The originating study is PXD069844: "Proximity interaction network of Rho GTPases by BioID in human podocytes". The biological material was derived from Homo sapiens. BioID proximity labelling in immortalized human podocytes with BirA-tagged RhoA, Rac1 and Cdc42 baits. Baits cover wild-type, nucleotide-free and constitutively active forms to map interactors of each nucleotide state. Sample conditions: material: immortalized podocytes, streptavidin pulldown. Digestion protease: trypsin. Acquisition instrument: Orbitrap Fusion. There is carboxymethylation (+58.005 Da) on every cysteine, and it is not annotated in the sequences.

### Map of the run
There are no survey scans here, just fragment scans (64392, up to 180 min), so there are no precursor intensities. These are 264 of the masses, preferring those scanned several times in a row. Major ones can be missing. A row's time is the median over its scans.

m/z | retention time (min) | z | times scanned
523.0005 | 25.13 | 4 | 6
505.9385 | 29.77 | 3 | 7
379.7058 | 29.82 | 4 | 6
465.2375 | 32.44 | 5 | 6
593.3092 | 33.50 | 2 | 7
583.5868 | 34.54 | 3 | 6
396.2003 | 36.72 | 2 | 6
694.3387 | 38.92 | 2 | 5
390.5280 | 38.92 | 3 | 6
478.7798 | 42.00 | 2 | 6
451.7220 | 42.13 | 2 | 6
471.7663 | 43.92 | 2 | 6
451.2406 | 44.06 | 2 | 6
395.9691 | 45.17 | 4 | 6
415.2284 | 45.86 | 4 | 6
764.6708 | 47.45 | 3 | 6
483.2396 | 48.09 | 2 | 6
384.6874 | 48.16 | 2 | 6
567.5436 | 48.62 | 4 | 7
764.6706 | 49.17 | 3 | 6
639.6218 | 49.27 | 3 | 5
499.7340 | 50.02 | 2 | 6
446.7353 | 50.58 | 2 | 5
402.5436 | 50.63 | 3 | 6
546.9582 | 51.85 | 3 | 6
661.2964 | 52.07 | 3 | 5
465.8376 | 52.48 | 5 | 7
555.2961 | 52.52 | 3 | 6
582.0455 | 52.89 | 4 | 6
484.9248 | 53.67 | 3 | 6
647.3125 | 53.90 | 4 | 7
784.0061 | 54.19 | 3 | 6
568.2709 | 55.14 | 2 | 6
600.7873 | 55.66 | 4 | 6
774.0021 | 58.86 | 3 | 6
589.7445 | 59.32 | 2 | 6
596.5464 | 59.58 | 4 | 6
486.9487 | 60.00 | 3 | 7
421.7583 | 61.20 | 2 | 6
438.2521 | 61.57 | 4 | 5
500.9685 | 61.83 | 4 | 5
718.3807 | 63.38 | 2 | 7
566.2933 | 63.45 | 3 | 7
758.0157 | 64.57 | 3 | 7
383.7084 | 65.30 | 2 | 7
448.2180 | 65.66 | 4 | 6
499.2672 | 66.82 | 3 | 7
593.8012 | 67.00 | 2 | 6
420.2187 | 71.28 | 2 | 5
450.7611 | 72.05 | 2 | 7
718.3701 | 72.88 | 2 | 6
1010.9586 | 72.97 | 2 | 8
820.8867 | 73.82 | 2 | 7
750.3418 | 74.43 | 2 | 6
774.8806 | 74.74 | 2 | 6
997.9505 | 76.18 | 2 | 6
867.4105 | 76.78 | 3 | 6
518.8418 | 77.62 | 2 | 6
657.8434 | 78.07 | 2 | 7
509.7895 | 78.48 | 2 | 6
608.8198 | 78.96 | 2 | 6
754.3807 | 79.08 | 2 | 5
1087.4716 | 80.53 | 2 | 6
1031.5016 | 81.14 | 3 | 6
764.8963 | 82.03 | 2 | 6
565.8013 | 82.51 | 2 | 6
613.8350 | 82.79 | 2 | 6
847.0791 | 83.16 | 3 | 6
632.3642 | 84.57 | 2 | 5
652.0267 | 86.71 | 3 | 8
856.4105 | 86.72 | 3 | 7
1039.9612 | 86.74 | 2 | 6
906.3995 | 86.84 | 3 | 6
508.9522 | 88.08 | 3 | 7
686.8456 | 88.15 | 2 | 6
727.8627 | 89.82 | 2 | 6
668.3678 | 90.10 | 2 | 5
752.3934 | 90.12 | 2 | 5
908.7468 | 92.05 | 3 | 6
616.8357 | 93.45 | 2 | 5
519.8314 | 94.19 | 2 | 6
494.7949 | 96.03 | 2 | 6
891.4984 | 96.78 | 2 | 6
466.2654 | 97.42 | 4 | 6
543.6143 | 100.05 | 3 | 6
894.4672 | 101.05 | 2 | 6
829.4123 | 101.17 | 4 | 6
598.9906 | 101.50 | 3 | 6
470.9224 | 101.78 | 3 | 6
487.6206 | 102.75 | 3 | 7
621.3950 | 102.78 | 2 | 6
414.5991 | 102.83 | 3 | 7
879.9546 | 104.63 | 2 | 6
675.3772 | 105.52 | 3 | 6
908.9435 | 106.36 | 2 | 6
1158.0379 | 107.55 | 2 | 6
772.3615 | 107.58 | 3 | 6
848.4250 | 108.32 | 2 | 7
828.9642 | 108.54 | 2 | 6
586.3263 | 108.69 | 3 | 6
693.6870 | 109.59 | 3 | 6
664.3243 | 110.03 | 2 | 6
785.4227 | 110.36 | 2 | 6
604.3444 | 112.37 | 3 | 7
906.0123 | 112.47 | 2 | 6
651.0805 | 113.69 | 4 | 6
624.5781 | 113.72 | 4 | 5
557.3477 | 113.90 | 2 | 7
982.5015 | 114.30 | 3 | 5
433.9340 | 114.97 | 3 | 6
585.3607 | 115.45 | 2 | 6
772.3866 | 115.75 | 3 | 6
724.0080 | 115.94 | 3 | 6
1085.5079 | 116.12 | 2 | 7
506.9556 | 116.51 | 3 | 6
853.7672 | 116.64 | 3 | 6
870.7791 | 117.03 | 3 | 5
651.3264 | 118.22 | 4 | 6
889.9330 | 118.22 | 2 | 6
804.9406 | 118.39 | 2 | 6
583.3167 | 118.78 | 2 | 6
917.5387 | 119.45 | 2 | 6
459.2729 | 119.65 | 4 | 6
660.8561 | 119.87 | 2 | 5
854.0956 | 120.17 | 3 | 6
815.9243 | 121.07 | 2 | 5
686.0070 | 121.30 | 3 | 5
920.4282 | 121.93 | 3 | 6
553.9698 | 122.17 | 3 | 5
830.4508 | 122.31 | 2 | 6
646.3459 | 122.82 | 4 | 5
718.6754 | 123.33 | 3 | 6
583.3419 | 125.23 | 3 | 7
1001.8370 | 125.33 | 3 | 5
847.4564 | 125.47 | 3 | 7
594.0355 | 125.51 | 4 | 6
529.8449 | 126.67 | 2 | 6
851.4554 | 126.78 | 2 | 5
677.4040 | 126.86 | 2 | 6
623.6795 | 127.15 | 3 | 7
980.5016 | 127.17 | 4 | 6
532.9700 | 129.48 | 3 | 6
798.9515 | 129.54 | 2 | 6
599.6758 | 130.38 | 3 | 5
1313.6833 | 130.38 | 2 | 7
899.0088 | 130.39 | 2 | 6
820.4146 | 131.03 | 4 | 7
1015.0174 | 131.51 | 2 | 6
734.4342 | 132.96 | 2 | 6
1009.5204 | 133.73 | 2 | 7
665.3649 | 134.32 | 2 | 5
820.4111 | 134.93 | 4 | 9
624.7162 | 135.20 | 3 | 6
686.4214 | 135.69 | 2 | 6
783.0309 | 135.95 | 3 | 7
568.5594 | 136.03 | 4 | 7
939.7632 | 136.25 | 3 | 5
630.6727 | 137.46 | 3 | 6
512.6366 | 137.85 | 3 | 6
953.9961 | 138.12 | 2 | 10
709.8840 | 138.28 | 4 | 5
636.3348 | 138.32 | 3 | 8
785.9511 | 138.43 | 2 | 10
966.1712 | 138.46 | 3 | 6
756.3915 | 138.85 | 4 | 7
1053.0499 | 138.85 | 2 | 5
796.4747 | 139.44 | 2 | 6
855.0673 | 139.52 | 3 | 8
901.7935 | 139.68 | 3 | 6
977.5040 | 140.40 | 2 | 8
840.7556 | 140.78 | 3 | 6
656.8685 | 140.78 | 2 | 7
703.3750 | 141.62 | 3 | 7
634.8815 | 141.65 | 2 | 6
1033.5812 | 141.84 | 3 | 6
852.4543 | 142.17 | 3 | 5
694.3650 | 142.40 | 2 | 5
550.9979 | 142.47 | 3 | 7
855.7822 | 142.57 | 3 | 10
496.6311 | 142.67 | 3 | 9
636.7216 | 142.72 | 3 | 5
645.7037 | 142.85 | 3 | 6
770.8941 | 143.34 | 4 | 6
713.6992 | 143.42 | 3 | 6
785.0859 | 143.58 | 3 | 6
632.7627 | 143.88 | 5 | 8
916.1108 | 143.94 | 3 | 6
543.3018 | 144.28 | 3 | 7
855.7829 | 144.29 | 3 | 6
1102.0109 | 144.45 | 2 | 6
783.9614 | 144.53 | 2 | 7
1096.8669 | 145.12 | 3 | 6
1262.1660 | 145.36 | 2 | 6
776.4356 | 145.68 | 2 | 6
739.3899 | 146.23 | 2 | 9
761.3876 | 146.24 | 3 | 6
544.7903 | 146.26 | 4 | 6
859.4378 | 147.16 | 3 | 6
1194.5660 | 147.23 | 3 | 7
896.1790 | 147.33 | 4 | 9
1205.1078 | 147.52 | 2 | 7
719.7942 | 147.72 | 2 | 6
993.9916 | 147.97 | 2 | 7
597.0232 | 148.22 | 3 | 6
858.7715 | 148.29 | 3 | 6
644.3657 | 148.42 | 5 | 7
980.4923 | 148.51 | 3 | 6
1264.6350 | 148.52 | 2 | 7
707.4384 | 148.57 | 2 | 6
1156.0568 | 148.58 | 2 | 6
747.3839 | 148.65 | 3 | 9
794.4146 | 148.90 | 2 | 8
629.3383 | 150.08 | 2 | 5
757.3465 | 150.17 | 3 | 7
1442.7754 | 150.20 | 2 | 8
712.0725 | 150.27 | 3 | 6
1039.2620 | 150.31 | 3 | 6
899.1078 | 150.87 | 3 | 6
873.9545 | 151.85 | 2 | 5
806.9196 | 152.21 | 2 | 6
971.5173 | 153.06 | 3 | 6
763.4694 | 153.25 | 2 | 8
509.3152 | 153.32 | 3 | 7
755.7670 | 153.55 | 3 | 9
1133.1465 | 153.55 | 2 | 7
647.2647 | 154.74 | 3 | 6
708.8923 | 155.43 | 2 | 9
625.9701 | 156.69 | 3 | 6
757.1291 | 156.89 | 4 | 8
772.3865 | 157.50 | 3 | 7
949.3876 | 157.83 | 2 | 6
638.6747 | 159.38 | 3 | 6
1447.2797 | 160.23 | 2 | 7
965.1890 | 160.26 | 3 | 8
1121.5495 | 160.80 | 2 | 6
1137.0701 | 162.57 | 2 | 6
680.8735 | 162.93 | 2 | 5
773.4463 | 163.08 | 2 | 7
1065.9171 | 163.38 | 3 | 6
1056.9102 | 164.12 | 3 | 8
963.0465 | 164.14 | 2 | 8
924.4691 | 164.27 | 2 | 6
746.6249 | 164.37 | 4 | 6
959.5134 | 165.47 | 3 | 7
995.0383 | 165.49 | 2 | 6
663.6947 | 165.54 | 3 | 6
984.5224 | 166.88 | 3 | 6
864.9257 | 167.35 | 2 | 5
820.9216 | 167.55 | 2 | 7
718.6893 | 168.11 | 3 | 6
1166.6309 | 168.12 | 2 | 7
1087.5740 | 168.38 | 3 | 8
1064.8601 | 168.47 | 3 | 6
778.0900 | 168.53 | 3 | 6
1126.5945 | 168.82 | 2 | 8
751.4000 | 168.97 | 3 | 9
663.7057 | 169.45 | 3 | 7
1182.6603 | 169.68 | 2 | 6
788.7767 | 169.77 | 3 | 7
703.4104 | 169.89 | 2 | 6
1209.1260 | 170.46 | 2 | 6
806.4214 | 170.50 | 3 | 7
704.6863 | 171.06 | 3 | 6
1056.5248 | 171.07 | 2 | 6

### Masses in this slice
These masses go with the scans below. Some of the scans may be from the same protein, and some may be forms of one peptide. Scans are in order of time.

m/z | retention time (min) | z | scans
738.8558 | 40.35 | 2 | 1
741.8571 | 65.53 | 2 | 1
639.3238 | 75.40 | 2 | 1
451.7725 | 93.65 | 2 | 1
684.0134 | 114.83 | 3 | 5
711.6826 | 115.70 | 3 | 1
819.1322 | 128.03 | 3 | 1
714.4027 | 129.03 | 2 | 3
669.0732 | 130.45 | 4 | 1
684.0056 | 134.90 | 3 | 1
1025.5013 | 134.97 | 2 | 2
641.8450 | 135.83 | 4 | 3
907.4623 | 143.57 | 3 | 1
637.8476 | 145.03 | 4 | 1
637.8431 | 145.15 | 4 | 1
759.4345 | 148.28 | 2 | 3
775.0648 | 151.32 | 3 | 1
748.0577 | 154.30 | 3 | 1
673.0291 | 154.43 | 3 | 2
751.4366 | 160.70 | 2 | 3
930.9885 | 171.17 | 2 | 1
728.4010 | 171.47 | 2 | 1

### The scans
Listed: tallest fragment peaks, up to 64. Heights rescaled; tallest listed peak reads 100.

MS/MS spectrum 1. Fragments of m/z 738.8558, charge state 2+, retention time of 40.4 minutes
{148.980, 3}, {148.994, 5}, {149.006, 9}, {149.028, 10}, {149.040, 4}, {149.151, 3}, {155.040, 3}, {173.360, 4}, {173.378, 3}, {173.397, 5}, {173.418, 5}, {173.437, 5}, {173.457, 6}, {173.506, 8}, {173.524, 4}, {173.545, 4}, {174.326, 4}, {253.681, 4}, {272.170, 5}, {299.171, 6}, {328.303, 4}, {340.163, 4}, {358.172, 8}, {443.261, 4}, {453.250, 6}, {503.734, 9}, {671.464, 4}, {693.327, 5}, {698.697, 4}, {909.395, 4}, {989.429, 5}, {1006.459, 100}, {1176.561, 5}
Proposed peptide: TAQGLPGTSNSNSSR, probability 90%
From: Ubiquitin carboxyl-terminal hydrolase 36 (USP36, Q9P275)
Assigned peaks:
| m/z | ion |
|---|---|
| 1006.46 | y10 |
| 503.73 | y10^2+ |
| 358.17 | b4 |
| 299.17 | int(QGL) |
| 453.25 | b5-H2O |
| 1176.56 | y12 |
| 989.43 | y10-NH3 |
| 909.40 | y9 |
| 340.16 | b4-H2O |

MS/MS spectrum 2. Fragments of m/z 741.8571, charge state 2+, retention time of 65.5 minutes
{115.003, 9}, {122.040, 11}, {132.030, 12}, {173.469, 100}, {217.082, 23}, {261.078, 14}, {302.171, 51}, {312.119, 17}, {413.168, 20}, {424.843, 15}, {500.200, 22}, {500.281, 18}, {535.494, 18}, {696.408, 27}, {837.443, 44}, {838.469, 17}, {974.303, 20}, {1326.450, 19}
Proposed peptide: none found

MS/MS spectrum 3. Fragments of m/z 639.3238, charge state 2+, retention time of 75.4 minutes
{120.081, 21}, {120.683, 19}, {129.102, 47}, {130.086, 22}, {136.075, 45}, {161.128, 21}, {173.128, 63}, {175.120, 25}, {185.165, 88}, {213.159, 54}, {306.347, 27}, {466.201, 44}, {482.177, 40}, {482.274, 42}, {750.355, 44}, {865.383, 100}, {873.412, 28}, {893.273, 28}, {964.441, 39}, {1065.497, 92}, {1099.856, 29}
Proposed peptide: VITVDGNICTGK, probability 90%
From: NADH dehydrogenase [ubiquinone] 1 alpha subcomplex subunit 10, mitochondrial (NDUFA10, O95299)
Assigned peaks:
| m/z | ion |
|---|---|
| 865.38 | y8 |
| 1065.50 | y10 |
| 185.17 | a2 |
| 213.16 | b2 |
| 129.10 | y1-H2O |
| 750.36 | y7 |
| 466.20 | y4 |
| 964.44 | y9 |
| 130.09 | y1-NH3 |

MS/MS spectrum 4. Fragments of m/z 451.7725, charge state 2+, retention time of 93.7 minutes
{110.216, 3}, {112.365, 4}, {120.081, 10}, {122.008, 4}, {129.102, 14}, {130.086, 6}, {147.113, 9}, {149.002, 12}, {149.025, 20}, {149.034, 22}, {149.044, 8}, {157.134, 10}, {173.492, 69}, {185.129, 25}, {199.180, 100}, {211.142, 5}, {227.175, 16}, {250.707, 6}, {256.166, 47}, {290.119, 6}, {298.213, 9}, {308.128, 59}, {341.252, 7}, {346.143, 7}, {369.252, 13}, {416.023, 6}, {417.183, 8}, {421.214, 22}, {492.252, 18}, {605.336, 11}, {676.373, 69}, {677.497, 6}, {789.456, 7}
Proposed peptide: LIALAICK, probability 99%
From: THO complex subunit 2 (THOC2, Q8NI27)
Assigned peaks:
| m/z | ion |
|---|---|
| 199.18 | a2 |
| 676.37 | y6 |
| 308.13 | y2 |
| 256.17 | int(ALA) |
| 185.13 | int(IA) |
| 421.21 | y3 |
| 492.25 | y4 |
| 227.18 | b2 |
| 129.10 | y1-H2O |
| 369.25 | int(IALA) |
| 605.34 | y5 |
| 157.13 | int(IA-CO) |
| 147.11 | y1 |
| 298.21 | b3 |
| 346.14 | int(AIC) |
| 789.46 | y7 |
| 290.12 | y2-H2O |
| 130.09 | y1-NH3 |

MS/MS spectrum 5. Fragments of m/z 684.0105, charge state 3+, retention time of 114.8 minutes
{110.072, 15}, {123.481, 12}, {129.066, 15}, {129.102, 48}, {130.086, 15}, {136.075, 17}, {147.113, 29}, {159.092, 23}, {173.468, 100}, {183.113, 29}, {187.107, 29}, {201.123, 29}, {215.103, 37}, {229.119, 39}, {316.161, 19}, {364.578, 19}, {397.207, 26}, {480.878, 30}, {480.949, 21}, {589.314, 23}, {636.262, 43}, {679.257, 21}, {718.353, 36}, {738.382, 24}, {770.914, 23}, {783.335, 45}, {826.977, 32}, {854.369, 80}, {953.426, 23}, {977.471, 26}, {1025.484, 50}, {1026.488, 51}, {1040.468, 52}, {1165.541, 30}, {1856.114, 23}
Proposed peptide: unidentified

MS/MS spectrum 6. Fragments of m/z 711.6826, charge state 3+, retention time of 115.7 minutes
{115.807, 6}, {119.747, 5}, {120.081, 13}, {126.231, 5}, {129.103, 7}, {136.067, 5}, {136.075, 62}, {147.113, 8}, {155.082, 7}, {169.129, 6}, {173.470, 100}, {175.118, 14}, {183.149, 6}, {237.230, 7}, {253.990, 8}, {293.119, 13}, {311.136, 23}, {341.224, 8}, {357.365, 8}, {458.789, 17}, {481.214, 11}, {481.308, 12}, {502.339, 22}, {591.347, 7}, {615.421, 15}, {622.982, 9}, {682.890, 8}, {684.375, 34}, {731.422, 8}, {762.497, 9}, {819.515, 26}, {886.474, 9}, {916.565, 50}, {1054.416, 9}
Proposed peptide: ATYEKECGNYPGFLTILR, probability 90%
From: THO complex subunit 2 (THOC2, Q8NI27)
Assigned peaks:
| m/z | ion |
|---|---|
| 136.08 | Y immonium |
| 916.57 | y8 |
| 819.52 | y7 |
| 502.34 | y4 |
| 458.79 | y8^2+ |
| 615.42 | y5 |
| 175.12 | y1 |
| 120.08 | F immonium |
| 1054.42 | b9 |
| 762.50 | y6 |
| 155.08 | b2-H2O |

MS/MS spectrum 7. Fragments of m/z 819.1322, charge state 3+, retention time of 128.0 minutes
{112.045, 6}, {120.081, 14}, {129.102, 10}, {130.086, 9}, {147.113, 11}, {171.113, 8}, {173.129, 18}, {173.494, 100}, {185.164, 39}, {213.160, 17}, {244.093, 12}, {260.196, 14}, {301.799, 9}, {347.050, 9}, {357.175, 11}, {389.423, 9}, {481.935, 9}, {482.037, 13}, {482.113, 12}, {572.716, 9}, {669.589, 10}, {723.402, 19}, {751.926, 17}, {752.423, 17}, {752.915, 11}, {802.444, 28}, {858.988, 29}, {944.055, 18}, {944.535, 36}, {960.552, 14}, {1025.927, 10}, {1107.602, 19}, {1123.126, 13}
Proposed peptide: IVENLGILTGPQLFSLNKEELK, probability 90%
From: Epidermal growth factor receptor kinase substrate 8-like protein 2 (EPS8L2, Q9H6S3)
Assigned peaks:
| m/z | ion |
|---|---|
| 185.16 | a2 |
| 858.99 | y15^2+ |
| 802.44 | y14^2+ |
| 1107.60 | y9 |
| 723.40 | y12^2+ |
| 752.42 | y13^2+ isotope |
| 213.16 | b2 |
| 751.93 | y13^2+ |
| 120.08 | F immonium |
| 960.55 | y8 |
| 260.20 | y2 |
| 357.18 | int(ENL) |
| 147.11 | y1 |
| 129.10 | y1-H2O |
| 130.09 | y1-NH3 |

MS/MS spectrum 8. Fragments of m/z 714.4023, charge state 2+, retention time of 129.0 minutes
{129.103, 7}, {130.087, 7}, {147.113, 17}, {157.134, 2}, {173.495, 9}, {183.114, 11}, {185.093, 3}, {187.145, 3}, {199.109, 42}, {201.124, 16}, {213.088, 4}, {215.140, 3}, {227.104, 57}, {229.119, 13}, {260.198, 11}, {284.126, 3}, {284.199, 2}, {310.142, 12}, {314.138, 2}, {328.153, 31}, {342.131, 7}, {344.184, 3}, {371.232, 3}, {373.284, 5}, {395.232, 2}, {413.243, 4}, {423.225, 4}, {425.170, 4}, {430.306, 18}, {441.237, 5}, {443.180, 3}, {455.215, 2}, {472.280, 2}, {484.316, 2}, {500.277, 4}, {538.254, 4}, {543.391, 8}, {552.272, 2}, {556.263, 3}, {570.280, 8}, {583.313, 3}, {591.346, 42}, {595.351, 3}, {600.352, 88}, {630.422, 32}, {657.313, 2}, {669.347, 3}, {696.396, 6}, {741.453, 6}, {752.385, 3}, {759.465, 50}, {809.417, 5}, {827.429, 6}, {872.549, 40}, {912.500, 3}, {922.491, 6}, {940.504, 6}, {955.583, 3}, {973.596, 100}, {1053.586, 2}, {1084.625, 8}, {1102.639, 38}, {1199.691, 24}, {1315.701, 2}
Proposed peptide: LDPETLESLGLIK, probability 99%
From: THO complex subunit 2 (THOC2, Q8NI27)
Assigned peaks:
| m/z | ion |
|---|---|
| 973.60 | y9 |
| 600.35 | y11^2+ |
| 227.10 | int(PE) |
| 759.47 | y7 |
| 591.35 | y11-H2O^2+ |
| 199.11 | int(PE-CO) |
| 872.55 | y8 |
| 1102.64 | y10 |
| 630.42 | y6 |
| 328.15 | int(PET) |
| 1199.69 | y11 |
| 430.31 | y4 |
| 147.11 | y1 |
| 201.12 | a2 |
| 229.12 | b2 |
| 310.14 | int(PET-H2O) |
| 260.20 | y2 |
| 543.39 | y5 |
| 570.28 | int(PETLE) |
| 1084.63 | y10-H2O |
| 130.09 | y1-NH3 |
| 129.10 | y1-H2O |
| 342.13 | int(DPE) |
| 741.45 | y7-H2O |
| 441.24 | int(PETL) |
| 373.28 | y3 |
| 213.09 | int(DP) |
| 538.25 | b5-H2O |
| 955.58 | y9-H2O |
| 371.23 | y7-H2O^2+ |
| 185.09 | int(DP-CO) |
| 443.18 | int(DPET) |
| 556.26 | b5 |
| 215.14 | int(TL) |
| 344.18 | int(ETL) |
| 669.35 | b6 |
| 187.15 | int(TL-CO) |
| 657.31 | int(PETLES) |
| 455.22 | b4 |
| 284.20 | int(LGL) |

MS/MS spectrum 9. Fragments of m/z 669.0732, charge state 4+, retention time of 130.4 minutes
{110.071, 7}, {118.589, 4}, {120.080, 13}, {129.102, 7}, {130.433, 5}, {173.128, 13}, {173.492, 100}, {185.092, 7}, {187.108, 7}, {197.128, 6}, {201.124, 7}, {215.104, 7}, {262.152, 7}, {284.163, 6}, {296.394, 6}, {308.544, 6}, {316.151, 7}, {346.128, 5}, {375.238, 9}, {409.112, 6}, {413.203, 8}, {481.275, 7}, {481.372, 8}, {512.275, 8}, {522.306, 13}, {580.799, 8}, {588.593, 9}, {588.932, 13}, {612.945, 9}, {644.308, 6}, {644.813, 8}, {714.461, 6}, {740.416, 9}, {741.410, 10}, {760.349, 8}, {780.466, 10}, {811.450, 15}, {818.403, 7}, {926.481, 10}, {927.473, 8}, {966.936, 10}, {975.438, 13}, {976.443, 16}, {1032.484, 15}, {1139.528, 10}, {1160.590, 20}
Proposed peptide: VPSIDVLCNEFHTPHDAAFFLSR, probability 99%
From: THO complex subunit 2 (THOC2, Q8NI27)
Assigned peaks:
| m/z | ion |
|---|---|
| 1160.59 | y10 |
| 811.45 | y7 |
| 522.31 | y4 |
| 120.08 | F immonium |
| 975.44 | y16^2+ |
| 926.48 | y8 |
| 740.42 | y6 |
| 375.24 | y3 |
| 413.20 | int(PSID) |
| 512.28 | b5 |
| 580.80 | y10^2+ |
| 110.07 | H immonium |
| 316.15 | int(SID) |
| 262.15 | y2 |
| 644.31 | y22^4+ |
| 284.16 | b3 |
| 197.13 | b2 |

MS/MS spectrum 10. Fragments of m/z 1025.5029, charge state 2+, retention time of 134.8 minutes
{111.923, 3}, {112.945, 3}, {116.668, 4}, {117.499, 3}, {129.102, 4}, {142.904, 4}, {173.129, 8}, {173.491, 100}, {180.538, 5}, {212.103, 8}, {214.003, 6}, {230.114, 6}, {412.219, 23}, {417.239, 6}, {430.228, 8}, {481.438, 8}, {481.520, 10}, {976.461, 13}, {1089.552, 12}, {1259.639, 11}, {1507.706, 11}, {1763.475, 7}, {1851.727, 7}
Proposed peptide: SIQTICSGLLTDVEDQAAK, probability 90%
From: Lysine-specific demethylase RSBN1L (RSBN1L, Q6PCB5)
Assigned peaks:
| m/z | ion |
|---|---|
| 412.22 | b4-H2O |
| 976.46 | y9 |
| 1089.55 | y10 |
| 1507.71 | y14 |
| 1259.64 | y12 |
| 173.13 | a2 |
| 430.23 | b4 |
| 417.24 | y4 |
| 129.10 | y1-H2O |

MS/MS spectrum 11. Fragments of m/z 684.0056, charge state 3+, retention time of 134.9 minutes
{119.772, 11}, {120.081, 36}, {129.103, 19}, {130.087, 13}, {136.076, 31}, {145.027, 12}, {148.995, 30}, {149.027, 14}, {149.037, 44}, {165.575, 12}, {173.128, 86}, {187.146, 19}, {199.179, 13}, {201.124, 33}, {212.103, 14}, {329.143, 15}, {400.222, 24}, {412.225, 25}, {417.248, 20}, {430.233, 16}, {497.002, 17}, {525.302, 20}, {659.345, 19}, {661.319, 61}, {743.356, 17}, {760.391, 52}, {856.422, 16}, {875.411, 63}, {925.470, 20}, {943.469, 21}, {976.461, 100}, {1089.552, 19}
The same neutral mass as scan 10, at another charge and at about the same time. Shared peaks include that scan's b4, y4, y9 and y10.
Proposed peptide: SIQTICSGLLTDVEDQAAK, probability 90%
From: Lysine-specific demethylase RSBN1L (RSBN1L, Q6PCB5)
Assigned peaks:
| m/z | ion |
|---|---|
| 976.46 | y9 |
| 173.13 | a2 |
| 875.41 | y8 |
| 661.32 | y6 |
| 760.39 | y7 |
| 201.12 | b2 |
| 412.23 | b4-H2O |
| 400.22 | y4-NH3 |
| 943.47 | b9-H2O |
| 525.30 | b5-H2O |
| 417.25 | y4 |
| 925.47 | y17^2+ |
| 1089.55 | y10 |
| 129.10 | y1-H2O |
| 743.36 | y7-NH3 |
| 430.23 | b4 |
| 130.09 | y1-NH3 |

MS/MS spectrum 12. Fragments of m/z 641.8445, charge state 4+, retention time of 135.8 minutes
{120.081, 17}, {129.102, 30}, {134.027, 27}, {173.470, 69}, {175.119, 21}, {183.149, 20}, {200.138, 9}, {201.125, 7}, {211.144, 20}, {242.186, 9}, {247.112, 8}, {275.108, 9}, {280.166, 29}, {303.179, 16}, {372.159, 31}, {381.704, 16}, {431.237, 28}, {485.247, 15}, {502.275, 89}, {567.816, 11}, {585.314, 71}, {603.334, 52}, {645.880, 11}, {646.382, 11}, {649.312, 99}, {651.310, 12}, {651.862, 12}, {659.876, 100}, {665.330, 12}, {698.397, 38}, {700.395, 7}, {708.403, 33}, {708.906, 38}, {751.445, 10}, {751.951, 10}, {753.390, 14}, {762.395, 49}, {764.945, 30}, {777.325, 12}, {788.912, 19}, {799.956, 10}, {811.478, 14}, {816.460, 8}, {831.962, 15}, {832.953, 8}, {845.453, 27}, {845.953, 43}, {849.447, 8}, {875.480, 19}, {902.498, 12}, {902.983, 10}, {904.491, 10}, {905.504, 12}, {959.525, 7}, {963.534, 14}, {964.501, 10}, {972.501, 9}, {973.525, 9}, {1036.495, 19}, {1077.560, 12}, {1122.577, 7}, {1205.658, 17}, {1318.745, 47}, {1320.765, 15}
Proposed peptide: LKDALLDHDLALPLCLLM(+15.99)AQQR, probability 99%
From: THO complex subunit 2 (THOC2, Q8NI27)
Assigned peaks:
| m/z | ion |
|---|---|
| 659.88 | b12^2+ |
| 649.31 | y5 |
| 502.28 | y4 |
| 585.31 | y5-CH4SO |
| 603.33 | b11^2+ |
| 762.40 | y6 |
| 1318.75 | b12 |
| 845.95 | b15^2+ isotope |
| 708.91 | b13^2+ isotope |
| 698.40 | y6-CH4SO |
| 708.40 | b13^2+ |
| 372.16 | int(PLC) |
| 764.95 | b14^2+ |
| 431.24 | y3 |
| 845.45 | b15^2+ |
| 175.12 | y1 |
| 183.15 | int(LP-CO) |
| 211.14 | int(LP) |
| 875.48 | y7 |
| 1036.50 | y8 |
| 1205.66 | b11 |
| 303.18 | y2 |
| 381.70 | y6^2+ |
| 485.25 | y4-NH3 |
| 811.48 | y7-CH4SO |
| 567.82 | b10^2+ |
| 751.45 | b7-H2O |
| 275.11 | int(LC) |
| 972.50 | y8-CH4SO |
| 242.19 | b2 |
| 247.11 | int(LC-CO) |

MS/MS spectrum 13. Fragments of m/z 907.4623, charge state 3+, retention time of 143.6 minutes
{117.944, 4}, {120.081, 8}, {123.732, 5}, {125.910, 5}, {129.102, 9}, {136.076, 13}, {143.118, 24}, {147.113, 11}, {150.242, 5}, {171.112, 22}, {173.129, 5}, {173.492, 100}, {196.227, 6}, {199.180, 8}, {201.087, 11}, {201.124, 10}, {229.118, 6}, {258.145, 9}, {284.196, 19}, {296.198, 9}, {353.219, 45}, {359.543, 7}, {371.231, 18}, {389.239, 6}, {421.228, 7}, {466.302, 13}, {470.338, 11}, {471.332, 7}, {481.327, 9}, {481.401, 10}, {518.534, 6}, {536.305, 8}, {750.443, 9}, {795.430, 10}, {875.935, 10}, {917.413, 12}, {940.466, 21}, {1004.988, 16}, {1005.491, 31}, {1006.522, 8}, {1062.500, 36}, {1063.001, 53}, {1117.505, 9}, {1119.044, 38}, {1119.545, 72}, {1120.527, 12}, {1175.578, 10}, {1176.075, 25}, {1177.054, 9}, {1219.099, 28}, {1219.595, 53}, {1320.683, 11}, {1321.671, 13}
Proposed peptide: GIISILDEECLRPGEATDLTFLEK, probability 99%
From: Unconventional myosin-Ic (MYO1C, O00159)
Assigned peaks:
| m/z | ion |
|---|---|
| 1119.55 | y19^2+ isotope |
| 1219.60 | y21^2+ isotope |
| 1063.00 | y18^2+ isotope |
| 353.22 | b4-H2O |
| 1119.04 | y19^2+ |
| 1062.50 | y18^2+ |
| 1005.49 | y17^2+ isotope |
| 1219.10 | y21^2+ |
| 1176.08 | y20^2+ isotope |
| 143.12 | a2 |
| 171.11 | b2 |
| 940.47 | y16^2+ |
| 284.20 | b3 |
| 371.23 | b4 |
| 1004.99 | y17^2+ |
| 466.30 | b5-H2O |
| 201.09 | int(EA) |
| 1320.68 | y12 |
| 147.11 | y1 |
| 201.12 | int(IS) |
| 1175.58 | y20^2+ |
| 795.43 | y14^2+ |
| 875.94 | y15^2+ |
| 750.44 | y6 |
| 129.10 | y1-H2O |
| 258.15 | y2-H2O |
| 120.08 | F immonium |
| 536.31 | y4 |
| 389.24 | y3 |
| 229.12 | int(LD) |
| 173.13 | int(IS-CO) |

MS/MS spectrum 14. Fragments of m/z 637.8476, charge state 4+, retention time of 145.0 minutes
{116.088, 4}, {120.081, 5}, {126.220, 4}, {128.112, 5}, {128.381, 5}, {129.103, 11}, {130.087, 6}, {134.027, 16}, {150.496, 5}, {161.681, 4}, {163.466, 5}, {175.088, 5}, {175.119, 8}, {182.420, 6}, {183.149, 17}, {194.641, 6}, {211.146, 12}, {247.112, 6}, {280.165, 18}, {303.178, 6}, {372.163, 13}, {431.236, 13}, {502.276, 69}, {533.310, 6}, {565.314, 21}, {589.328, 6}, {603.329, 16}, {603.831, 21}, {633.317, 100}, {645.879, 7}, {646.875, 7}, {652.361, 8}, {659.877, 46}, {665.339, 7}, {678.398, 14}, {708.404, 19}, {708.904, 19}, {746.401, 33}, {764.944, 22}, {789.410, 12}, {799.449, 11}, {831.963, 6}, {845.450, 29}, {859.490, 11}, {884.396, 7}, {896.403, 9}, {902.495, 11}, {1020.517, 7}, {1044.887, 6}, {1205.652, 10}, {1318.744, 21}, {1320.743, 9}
Relative to scan 12, this peptide measures about 15.99 Da lighter. The peaks in common include scan 12's b12^2+, b13^2+, b14^2+, b15^2+, y1, y2, y3 and y4. Shifted by that mass: that scan's y5 to 633.32, y6 to 746.40, y7 to 859.49.
Proposed peptide: LKDALLDHDLALPLCLLMAQQR, probability 99%
From: THO complex subunit 2 (THOC2, Q8NI27)
Assigned peaks:
| m/z | ion |
|---|---|
| 633.32 | y5 |
| 502.28 | y4 |
| 659.88 | b12^2+ |
| 746.40 | y6 |
| 845.45 | b15^2+ |
| 764.94 | b14^2+ |
| 603.83 | b11^2+ isotope |
| 1318.74 | b12 |
| 708.90 | b13^2+ isotope |
| 708.40 | b13^2+ |
| 183.15 | int(LP-CO) |
| 603.33 | b11^2+ |
| 431.24 | y3 |
| 372.16 | int(PLC) |
| 211.15 | int(LP) |
| 859.49 | y7 |
| 1205.65 | b11 |
| 175.12 | y1 |
| 303.18 | y2 |

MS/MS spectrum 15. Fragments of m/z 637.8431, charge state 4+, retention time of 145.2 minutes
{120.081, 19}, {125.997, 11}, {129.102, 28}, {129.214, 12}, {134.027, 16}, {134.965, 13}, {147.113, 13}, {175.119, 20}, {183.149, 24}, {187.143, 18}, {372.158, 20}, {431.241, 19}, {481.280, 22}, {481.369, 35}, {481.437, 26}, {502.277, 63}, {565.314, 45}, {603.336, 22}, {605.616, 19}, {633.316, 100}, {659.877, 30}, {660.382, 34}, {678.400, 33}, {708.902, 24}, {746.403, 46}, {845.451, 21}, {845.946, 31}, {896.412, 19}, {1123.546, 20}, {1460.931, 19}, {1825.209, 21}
The same precursor as scan 14 and at about the same time. Shared peaks include scan 14's b11^2+, b12^2+, b15^2+, y1, y3, y4, y5 and y6.
Proposed peptide: LKDALLDHDLALPLCLLMAQQR, probability 90%
From: THO complex subunit 2 (THOC2, Q8NI27)
Assigned peaks:
| m/z | ion |
|---|---|
| 633.32 | y5 |
| 502.28 | y4 |
| 746.40 | y6 |
| 660.38 | b12^2+ isotope |
| 845.95 | b15^2+ isotope |
| 659.88 | b12^2+ |
| 603.34 | b11^2+ |
| 845.45 | b15^2+ |
| 372.16 | int(PLC) |
| 175.12 | y1 |
| 431.24 | y3 |

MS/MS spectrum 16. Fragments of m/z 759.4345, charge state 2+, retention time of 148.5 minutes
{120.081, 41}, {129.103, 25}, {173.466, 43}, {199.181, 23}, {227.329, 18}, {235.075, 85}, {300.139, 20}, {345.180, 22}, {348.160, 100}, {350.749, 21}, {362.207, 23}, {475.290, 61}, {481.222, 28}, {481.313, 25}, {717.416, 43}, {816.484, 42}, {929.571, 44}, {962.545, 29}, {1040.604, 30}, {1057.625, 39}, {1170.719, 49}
Proposed peptide: M(+15.99)SLLQLVEILQSK, probability 99%
From: Unconventional myosin-Ic (MYO1C, O00159)
Assigned peaks:
| m/z | ion |
|---|---|
| 348.16 | b3 |
| 235.08 | b2 |
| 475.29 | y4 |
| 1170.72 | y10 |
| 929.57 | y8 |
| 717.42 | y6 |
| 816.48 | y7 |
| 1057.63 | y9 |
| 1040.60 | y9-NH3 |
| 129.10 | y1-H2O |
| 362.21 | y3 |
| 345.18 | y3-NH3 |

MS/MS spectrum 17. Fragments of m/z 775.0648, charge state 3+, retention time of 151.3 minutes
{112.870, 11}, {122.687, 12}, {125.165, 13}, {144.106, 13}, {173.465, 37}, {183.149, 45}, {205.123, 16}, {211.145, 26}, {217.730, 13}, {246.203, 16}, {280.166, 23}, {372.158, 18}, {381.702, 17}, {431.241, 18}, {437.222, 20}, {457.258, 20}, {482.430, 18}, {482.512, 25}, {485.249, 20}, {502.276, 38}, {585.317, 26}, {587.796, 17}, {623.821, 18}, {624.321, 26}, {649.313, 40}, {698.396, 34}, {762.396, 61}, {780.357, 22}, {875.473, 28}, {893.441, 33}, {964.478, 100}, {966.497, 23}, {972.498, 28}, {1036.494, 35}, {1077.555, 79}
Against scan 12, the neutral mass is about 241.18 Da lighter. The peaks in common include that scan's y3, y4, y5, y6, y6^2+, y7 and y8. Shifted by that mass: that scan's b11 to 964.48 (b9 here), b12 to 1077.56 (b10 here).
Proposed peptide: DALLDHDLALPLCLLM(+15.99)AQQR, probability 99%
From: THO complex subunit 2 (THOC2, Q8NI27)
Assigned peaks:
| m/z | ion |
|---|---|
| 964.48 | b9 |
| 1077.56 | b10 |
| 762.40 | y6 |
| 183.15 | int(LP-CO) |
| 649.31 | y5 |
| 502.28 | y4 |
| 1036.49 | y8 |
| 698.40 | y6-CH4SO |
| 893.44 | b8 |
| 875.47 | y7 |
| 972.50 | y8-CH4SO |
| 624.32 | y10^2+ isotope |
| 585.32 | y5-CH4SO |
| 211.15 | int(LP) |
| 780.36 | b7 |
| 485.25 | y4-NH3 |
| 623.82 | y10^2+ |
| 431.24 | y3 |
| 381.70 | y6^2+ |

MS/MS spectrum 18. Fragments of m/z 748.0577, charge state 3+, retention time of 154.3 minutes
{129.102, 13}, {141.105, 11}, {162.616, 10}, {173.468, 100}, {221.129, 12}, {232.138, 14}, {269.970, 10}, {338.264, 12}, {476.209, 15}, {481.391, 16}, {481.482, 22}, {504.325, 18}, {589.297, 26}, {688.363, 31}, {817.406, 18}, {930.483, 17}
Proposed peptide: NANELSVLKDEVLEVLEDGR, probability 90%
From: Epidermal growth factor receptor kinase substrate 8-like protein 2 (EPS8L2, Q9H6S3)
Assigned peaks:
| m/z | ion |
|---|---|
| 688.36 | y6 |
| 589.30 | y5 |
| 817.41 | y7 |
| 930.48 | y8 |
| 476.21 | y4 |
| 232.14 | y2 |

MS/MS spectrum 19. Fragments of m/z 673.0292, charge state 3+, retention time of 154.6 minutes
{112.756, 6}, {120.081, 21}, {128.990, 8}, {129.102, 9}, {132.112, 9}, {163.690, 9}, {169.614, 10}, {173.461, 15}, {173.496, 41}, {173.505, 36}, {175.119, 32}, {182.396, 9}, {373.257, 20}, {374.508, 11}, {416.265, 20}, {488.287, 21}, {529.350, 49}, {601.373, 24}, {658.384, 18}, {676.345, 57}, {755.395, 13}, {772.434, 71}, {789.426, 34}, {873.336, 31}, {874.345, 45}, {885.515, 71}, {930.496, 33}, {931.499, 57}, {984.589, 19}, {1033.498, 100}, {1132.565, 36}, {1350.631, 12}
Proposed peptide: RGDVTFLEDVLNEIQLR, probability 99%
From: Probable arginine--tRNA ligase, mitochondrial (RARS2, Q5T160)
Assigned peaks:
| m/z | ion |
|---|---|
| 1033.50 | b9 |
| 885.52 | y7 |
| 772.43 | y6 |
| 676.35 | b6 |
| 529.35 | y4 |
| 1132.57 | b10 |
| 789.43 | b7 |
| 175.12 | y1 |
| 120.08 | F immonium |
| 416.27 | y3 |
| 984.59 | y8 |
| 658.38 | y5 |
| 755.40 | y6-NH3 |

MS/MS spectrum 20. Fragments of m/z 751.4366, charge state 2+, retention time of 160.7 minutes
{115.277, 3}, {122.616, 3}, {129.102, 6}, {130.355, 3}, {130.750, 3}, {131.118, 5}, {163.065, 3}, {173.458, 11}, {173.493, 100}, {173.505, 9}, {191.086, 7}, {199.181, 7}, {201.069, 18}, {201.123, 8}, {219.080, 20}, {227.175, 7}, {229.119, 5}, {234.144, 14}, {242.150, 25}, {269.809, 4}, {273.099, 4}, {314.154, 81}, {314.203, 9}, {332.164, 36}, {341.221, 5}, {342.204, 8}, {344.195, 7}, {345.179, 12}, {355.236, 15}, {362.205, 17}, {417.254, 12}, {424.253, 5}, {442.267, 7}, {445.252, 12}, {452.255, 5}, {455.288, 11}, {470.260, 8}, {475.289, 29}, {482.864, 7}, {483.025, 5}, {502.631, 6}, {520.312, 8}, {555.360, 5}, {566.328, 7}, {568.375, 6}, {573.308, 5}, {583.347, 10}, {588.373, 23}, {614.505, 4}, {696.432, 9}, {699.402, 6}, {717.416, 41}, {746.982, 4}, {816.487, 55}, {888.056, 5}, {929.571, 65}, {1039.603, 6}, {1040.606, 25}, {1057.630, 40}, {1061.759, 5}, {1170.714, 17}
Relative to scan 16, the neutral mass is about 16.00 Da lighter. Shared peaks include scan 16's y3, y4, y6, y7, y8, y9 and y10. Shifted by that mass: that scan's b2 to 219.08, b3 to 332.16.
Proposed peptide: MSLLQLVEILQSK, probability 99%
From: Unconventional myosin-Ic (MYO1C, O00159)
Assigned peaks:
| m/z | ion |
|---|---|
| 314.15 | b3-H2O |
| 929.57 | y8 |
| 816.49 | y7 |
| 717.42 | y6 |
| 1057.63 | y9 |
| 332.16 | b3 |
| 475.29 | y4 |
| 242.15 | int(LQ) |
| 1040.61 | y9-NH3 |
| 588.37 | y5 |
| 219.08 | b2 |
| 201.07 | b2-H2O |
| 362.21 | y3 |
| 1170.71 | y10 |
| 355.24 | int(LLQ) |
| 234.14 | y2 |
| 417.25 | a4 |
| 445.25 | b4 |
| 345.18 | y3-NH3 |
| 455.29 | int(LVEI) |
| 342.20 | int(LVE) |
| 520.31 | y9-H2O^2+ |
| 201.12 | int(SL) |
| 470.26 | int(QLVE) |
| 442.27 | int(SLLQ) |
| 344.20 | y3-H2O |
| 227.18 | int(LL) |
| 199.18 | int(LL-CO) |
| 191.09 | a2 |
| 129.10 | y1-H2O |
| 699.40 | y6-H2O |
| 341.22 | int(QLV) |
| 573.31 | b5 |
| 229.12 | int(VE) |

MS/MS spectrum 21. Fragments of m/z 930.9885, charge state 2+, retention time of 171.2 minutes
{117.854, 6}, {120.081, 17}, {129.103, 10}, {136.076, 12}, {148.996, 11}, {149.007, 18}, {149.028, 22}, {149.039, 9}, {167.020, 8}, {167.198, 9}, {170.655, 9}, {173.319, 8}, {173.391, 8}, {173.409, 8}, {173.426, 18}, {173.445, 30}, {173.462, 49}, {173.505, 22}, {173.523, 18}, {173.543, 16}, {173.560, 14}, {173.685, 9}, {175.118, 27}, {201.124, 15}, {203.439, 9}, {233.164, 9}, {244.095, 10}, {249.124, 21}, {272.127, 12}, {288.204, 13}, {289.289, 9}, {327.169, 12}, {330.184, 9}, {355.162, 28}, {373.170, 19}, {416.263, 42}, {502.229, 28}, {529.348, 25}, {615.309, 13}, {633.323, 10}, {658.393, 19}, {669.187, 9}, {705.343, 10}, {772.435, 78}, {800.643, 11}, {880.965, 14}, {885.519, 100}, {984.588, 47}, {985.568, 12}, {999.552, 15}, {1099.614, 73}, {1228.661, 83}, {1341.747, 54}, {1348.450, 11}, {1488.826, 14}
Compared with scan 19, the neutral mass is about 156.10 Da lighter. The peaks in common include that scan's y1, y3, y4, y5, y6, y7 and y8. Shifted by that mass: that scan's b7 to 633.32 (b6 here).
Proposed peptide: GDVTFLEDVLNEIQLR, probability 99%
From: Probable arginine--tRNA ligase, mitochondrial (RARS2, Q5T160)
Assigned peaks:
| m/z | ion |
|---|---|
| 885.52 | y7 |
| 1228.66 | y10 |
| 772.44 | y6 |
| 1099.61 | y9 |
| 1341.75 | y11 |
| 984.59 | y8 |
| 416.26 | y3 |
| 355.16 | b4-H2O |
| 502.23 | b5-H2O |
| 175.12 | y1 |
| 529.35 | y4 |
| 249.12 | int(TF) |
| 373.17 | b4 |
| 658.39 | y5 |
| 120.08 | F immonium |
| 201.12 | int(VT) |
| 1488.83 | y12 |
| 288.20 | y2 |
| 615.31 | b6-H2O |
| 272.13 | b3 |
| 633.32 | b6 |
| 244.10 | int(NE) |

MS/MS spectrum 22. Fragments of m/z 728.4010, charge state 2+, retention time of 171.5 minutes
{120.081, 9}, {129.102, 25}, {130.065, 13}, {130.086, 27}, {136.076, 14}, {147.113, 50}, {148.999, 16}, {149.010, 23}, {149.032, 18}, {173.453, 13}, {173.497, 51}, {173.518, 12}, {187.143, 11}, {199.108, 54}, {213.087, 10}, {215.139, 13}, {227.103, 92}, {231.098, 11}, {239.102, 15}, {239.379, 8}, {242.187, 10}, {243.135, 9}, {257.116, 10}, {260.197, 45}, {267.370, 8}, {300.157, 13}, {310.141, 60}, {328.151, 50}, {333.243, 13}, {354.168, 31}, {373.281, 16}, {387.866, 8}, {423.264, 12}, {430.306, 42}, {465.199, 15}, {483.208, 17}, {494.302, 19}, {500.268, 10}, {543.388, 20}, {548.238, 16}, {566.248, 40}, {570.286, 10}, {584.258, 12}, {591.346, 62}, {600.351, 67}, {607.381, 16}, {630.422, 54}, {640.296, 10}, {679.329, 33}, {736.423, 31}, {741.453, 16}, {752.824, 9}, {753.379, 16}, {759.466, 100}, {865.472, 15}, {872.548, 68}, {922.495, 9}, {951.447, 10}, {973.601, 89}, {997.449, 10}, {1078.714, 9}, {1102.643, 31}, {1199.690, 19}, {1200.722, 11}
Compared with scan 8, the neutral mass is about 28.00 Da heavier. Recurring here: that scan's y5, y6, y7, y8, y9, y10, y11 and y11^2+. Shifted by that mass: scan 8's b2 to 257.12, b4 to 483.21, b5 to 584.26.
Proposed peptide: (+27.99)-LDPETLESLGLIK, probability 90%
From: THO complex subunit 2 (THOC2, Q8NI27)
Assigned peaks:
| m/z | ion |
|---|---|
| 759.47 | y7 |
| 227.10 | int(PE) |
| 973.60 | y9 |
| 872.55 | y8 |
| 600.35 | y11^2+ |
| 591.35 | y11-H2O^2+ |
| 310.14 | int(PET-H2O) |
| 630.42 | y6 |
| 199.11 | int(PE-CO) |
| 147.11 | y1 |
| 328.15 | int(PET) |
| 260.20 | y2 |
| 430.31 | y4 |
| 566.25 | b5-H2O |
| 679.33 | b6-H2O |
| 354.17 | b3 |
| 1102.64 | y10 |
| 130.09 | y1-NH3 |
| 129.10 | y1-H2O |
| 543.39 | y5 |
| 1199.69 | y11 |
| 483.21 | b4 |
| 741.45 | y7-H2O |
| 373.28 | y3 |
| 239.10 | b2-H2O |
| 465.20 | b4-H2O |
| 215.14 | int(TL) |
| 584.26 | b5 |
| 231.10 | int(ET) |
| 187.14 | int(TL-CO) |
| 213.09 | int(DP) |
| 257.12 | b2 |
| 242.19 | y2-H2O |
| 243.14 | int(LE) |

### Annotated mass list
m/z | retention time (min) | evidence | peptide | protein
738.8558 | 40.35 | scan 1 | TAQGLPGTSNSNSSR | USP36
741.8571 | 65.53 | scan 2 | no label | -
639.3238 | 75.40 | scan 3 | VITVDGNICTGK | NDUFA10
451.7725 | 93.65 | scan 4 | LIALAICK | THOC2
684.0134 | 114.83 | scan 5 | no label | -
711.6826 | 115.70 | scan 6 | ATYEKECGNYPGFLTILR | THOC2
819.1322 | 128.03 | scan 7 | IVENLGILTGPQLFSLNKEELK | EPS8L2
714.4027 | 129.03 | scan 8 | LDPETLESLGLIK | THOC2
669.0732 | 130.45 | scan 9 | VPSIDVLCNEFHTPHDAAFFLSR | THOC2
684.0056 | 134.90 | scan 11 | SIQTICSGLLTDVEDQAAK | RSBN1L
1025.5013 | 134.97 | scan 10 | SIQTICSGLLTDVEDQAAK | RSBN1L
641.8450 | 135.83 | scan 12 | LKDALLDHDLALPLCLLM(+15.99)AQQR | THOC2
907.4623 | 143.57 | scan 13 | GIISILDEECLRPGEATDLTFLEK | MYO1C
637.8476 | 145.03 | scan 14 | LKDALLDHDLALPLCLLMAQQR | THOC2
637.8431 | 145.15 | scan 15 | LKDALLDHDLALPLCLLMAQQR | THOC2
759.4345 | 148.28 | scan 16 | M(+15.99)SLLQLVEILQSK | MYO1C
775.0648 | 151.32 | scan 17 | DALLDHDLALPLCLLM(+15.99)AQQR | THOC2
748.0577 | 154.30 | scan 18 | NANELSVLKDEVLEVLEDGR | EPS8L2
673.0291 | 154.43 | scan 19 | RGDVTFLEDVLNEIQLR | RARS2
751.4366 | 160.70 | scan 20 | MSLLQLVEILQSK | MYO1C
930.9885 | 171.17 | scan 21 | GDVTFLEDVLNEIQLR | RARS2
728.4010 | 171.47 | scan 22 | (+27.99)-LDPETLESLGLIK | THOC2

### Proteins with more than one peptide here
- Scans 4, 6, 8, 9, 12, 14, 15, 17 and 22: 6 peptides of THO complex subunit 2 (THOC2, Q8NI27). These scans cover residues 127-139, 378-385, 729-750, 797-819 and 1058-1075 of its 1593 residues.
- Scans 7 and 18: 2 peptides of Epidermal growth factor receptor kinase substrate 8-like protein 2 (EPS8L2, Q9H6S3). These scans cover residues 507-526 and 646-667 of its 715 residues.
- Scans 13, 16 and 20: 2 peptides of Unconventional myosin-Ic (MYO1C, O00159). These scans cover residues 489-512 and 606-618 of its 1063 residues.
- Scans 19 and 21: 2 peptides of Probable arginine--tRNA ligase, mitochondrial (RARS2, Q5T160). These scans cover residues 387-403 of its 578 residues.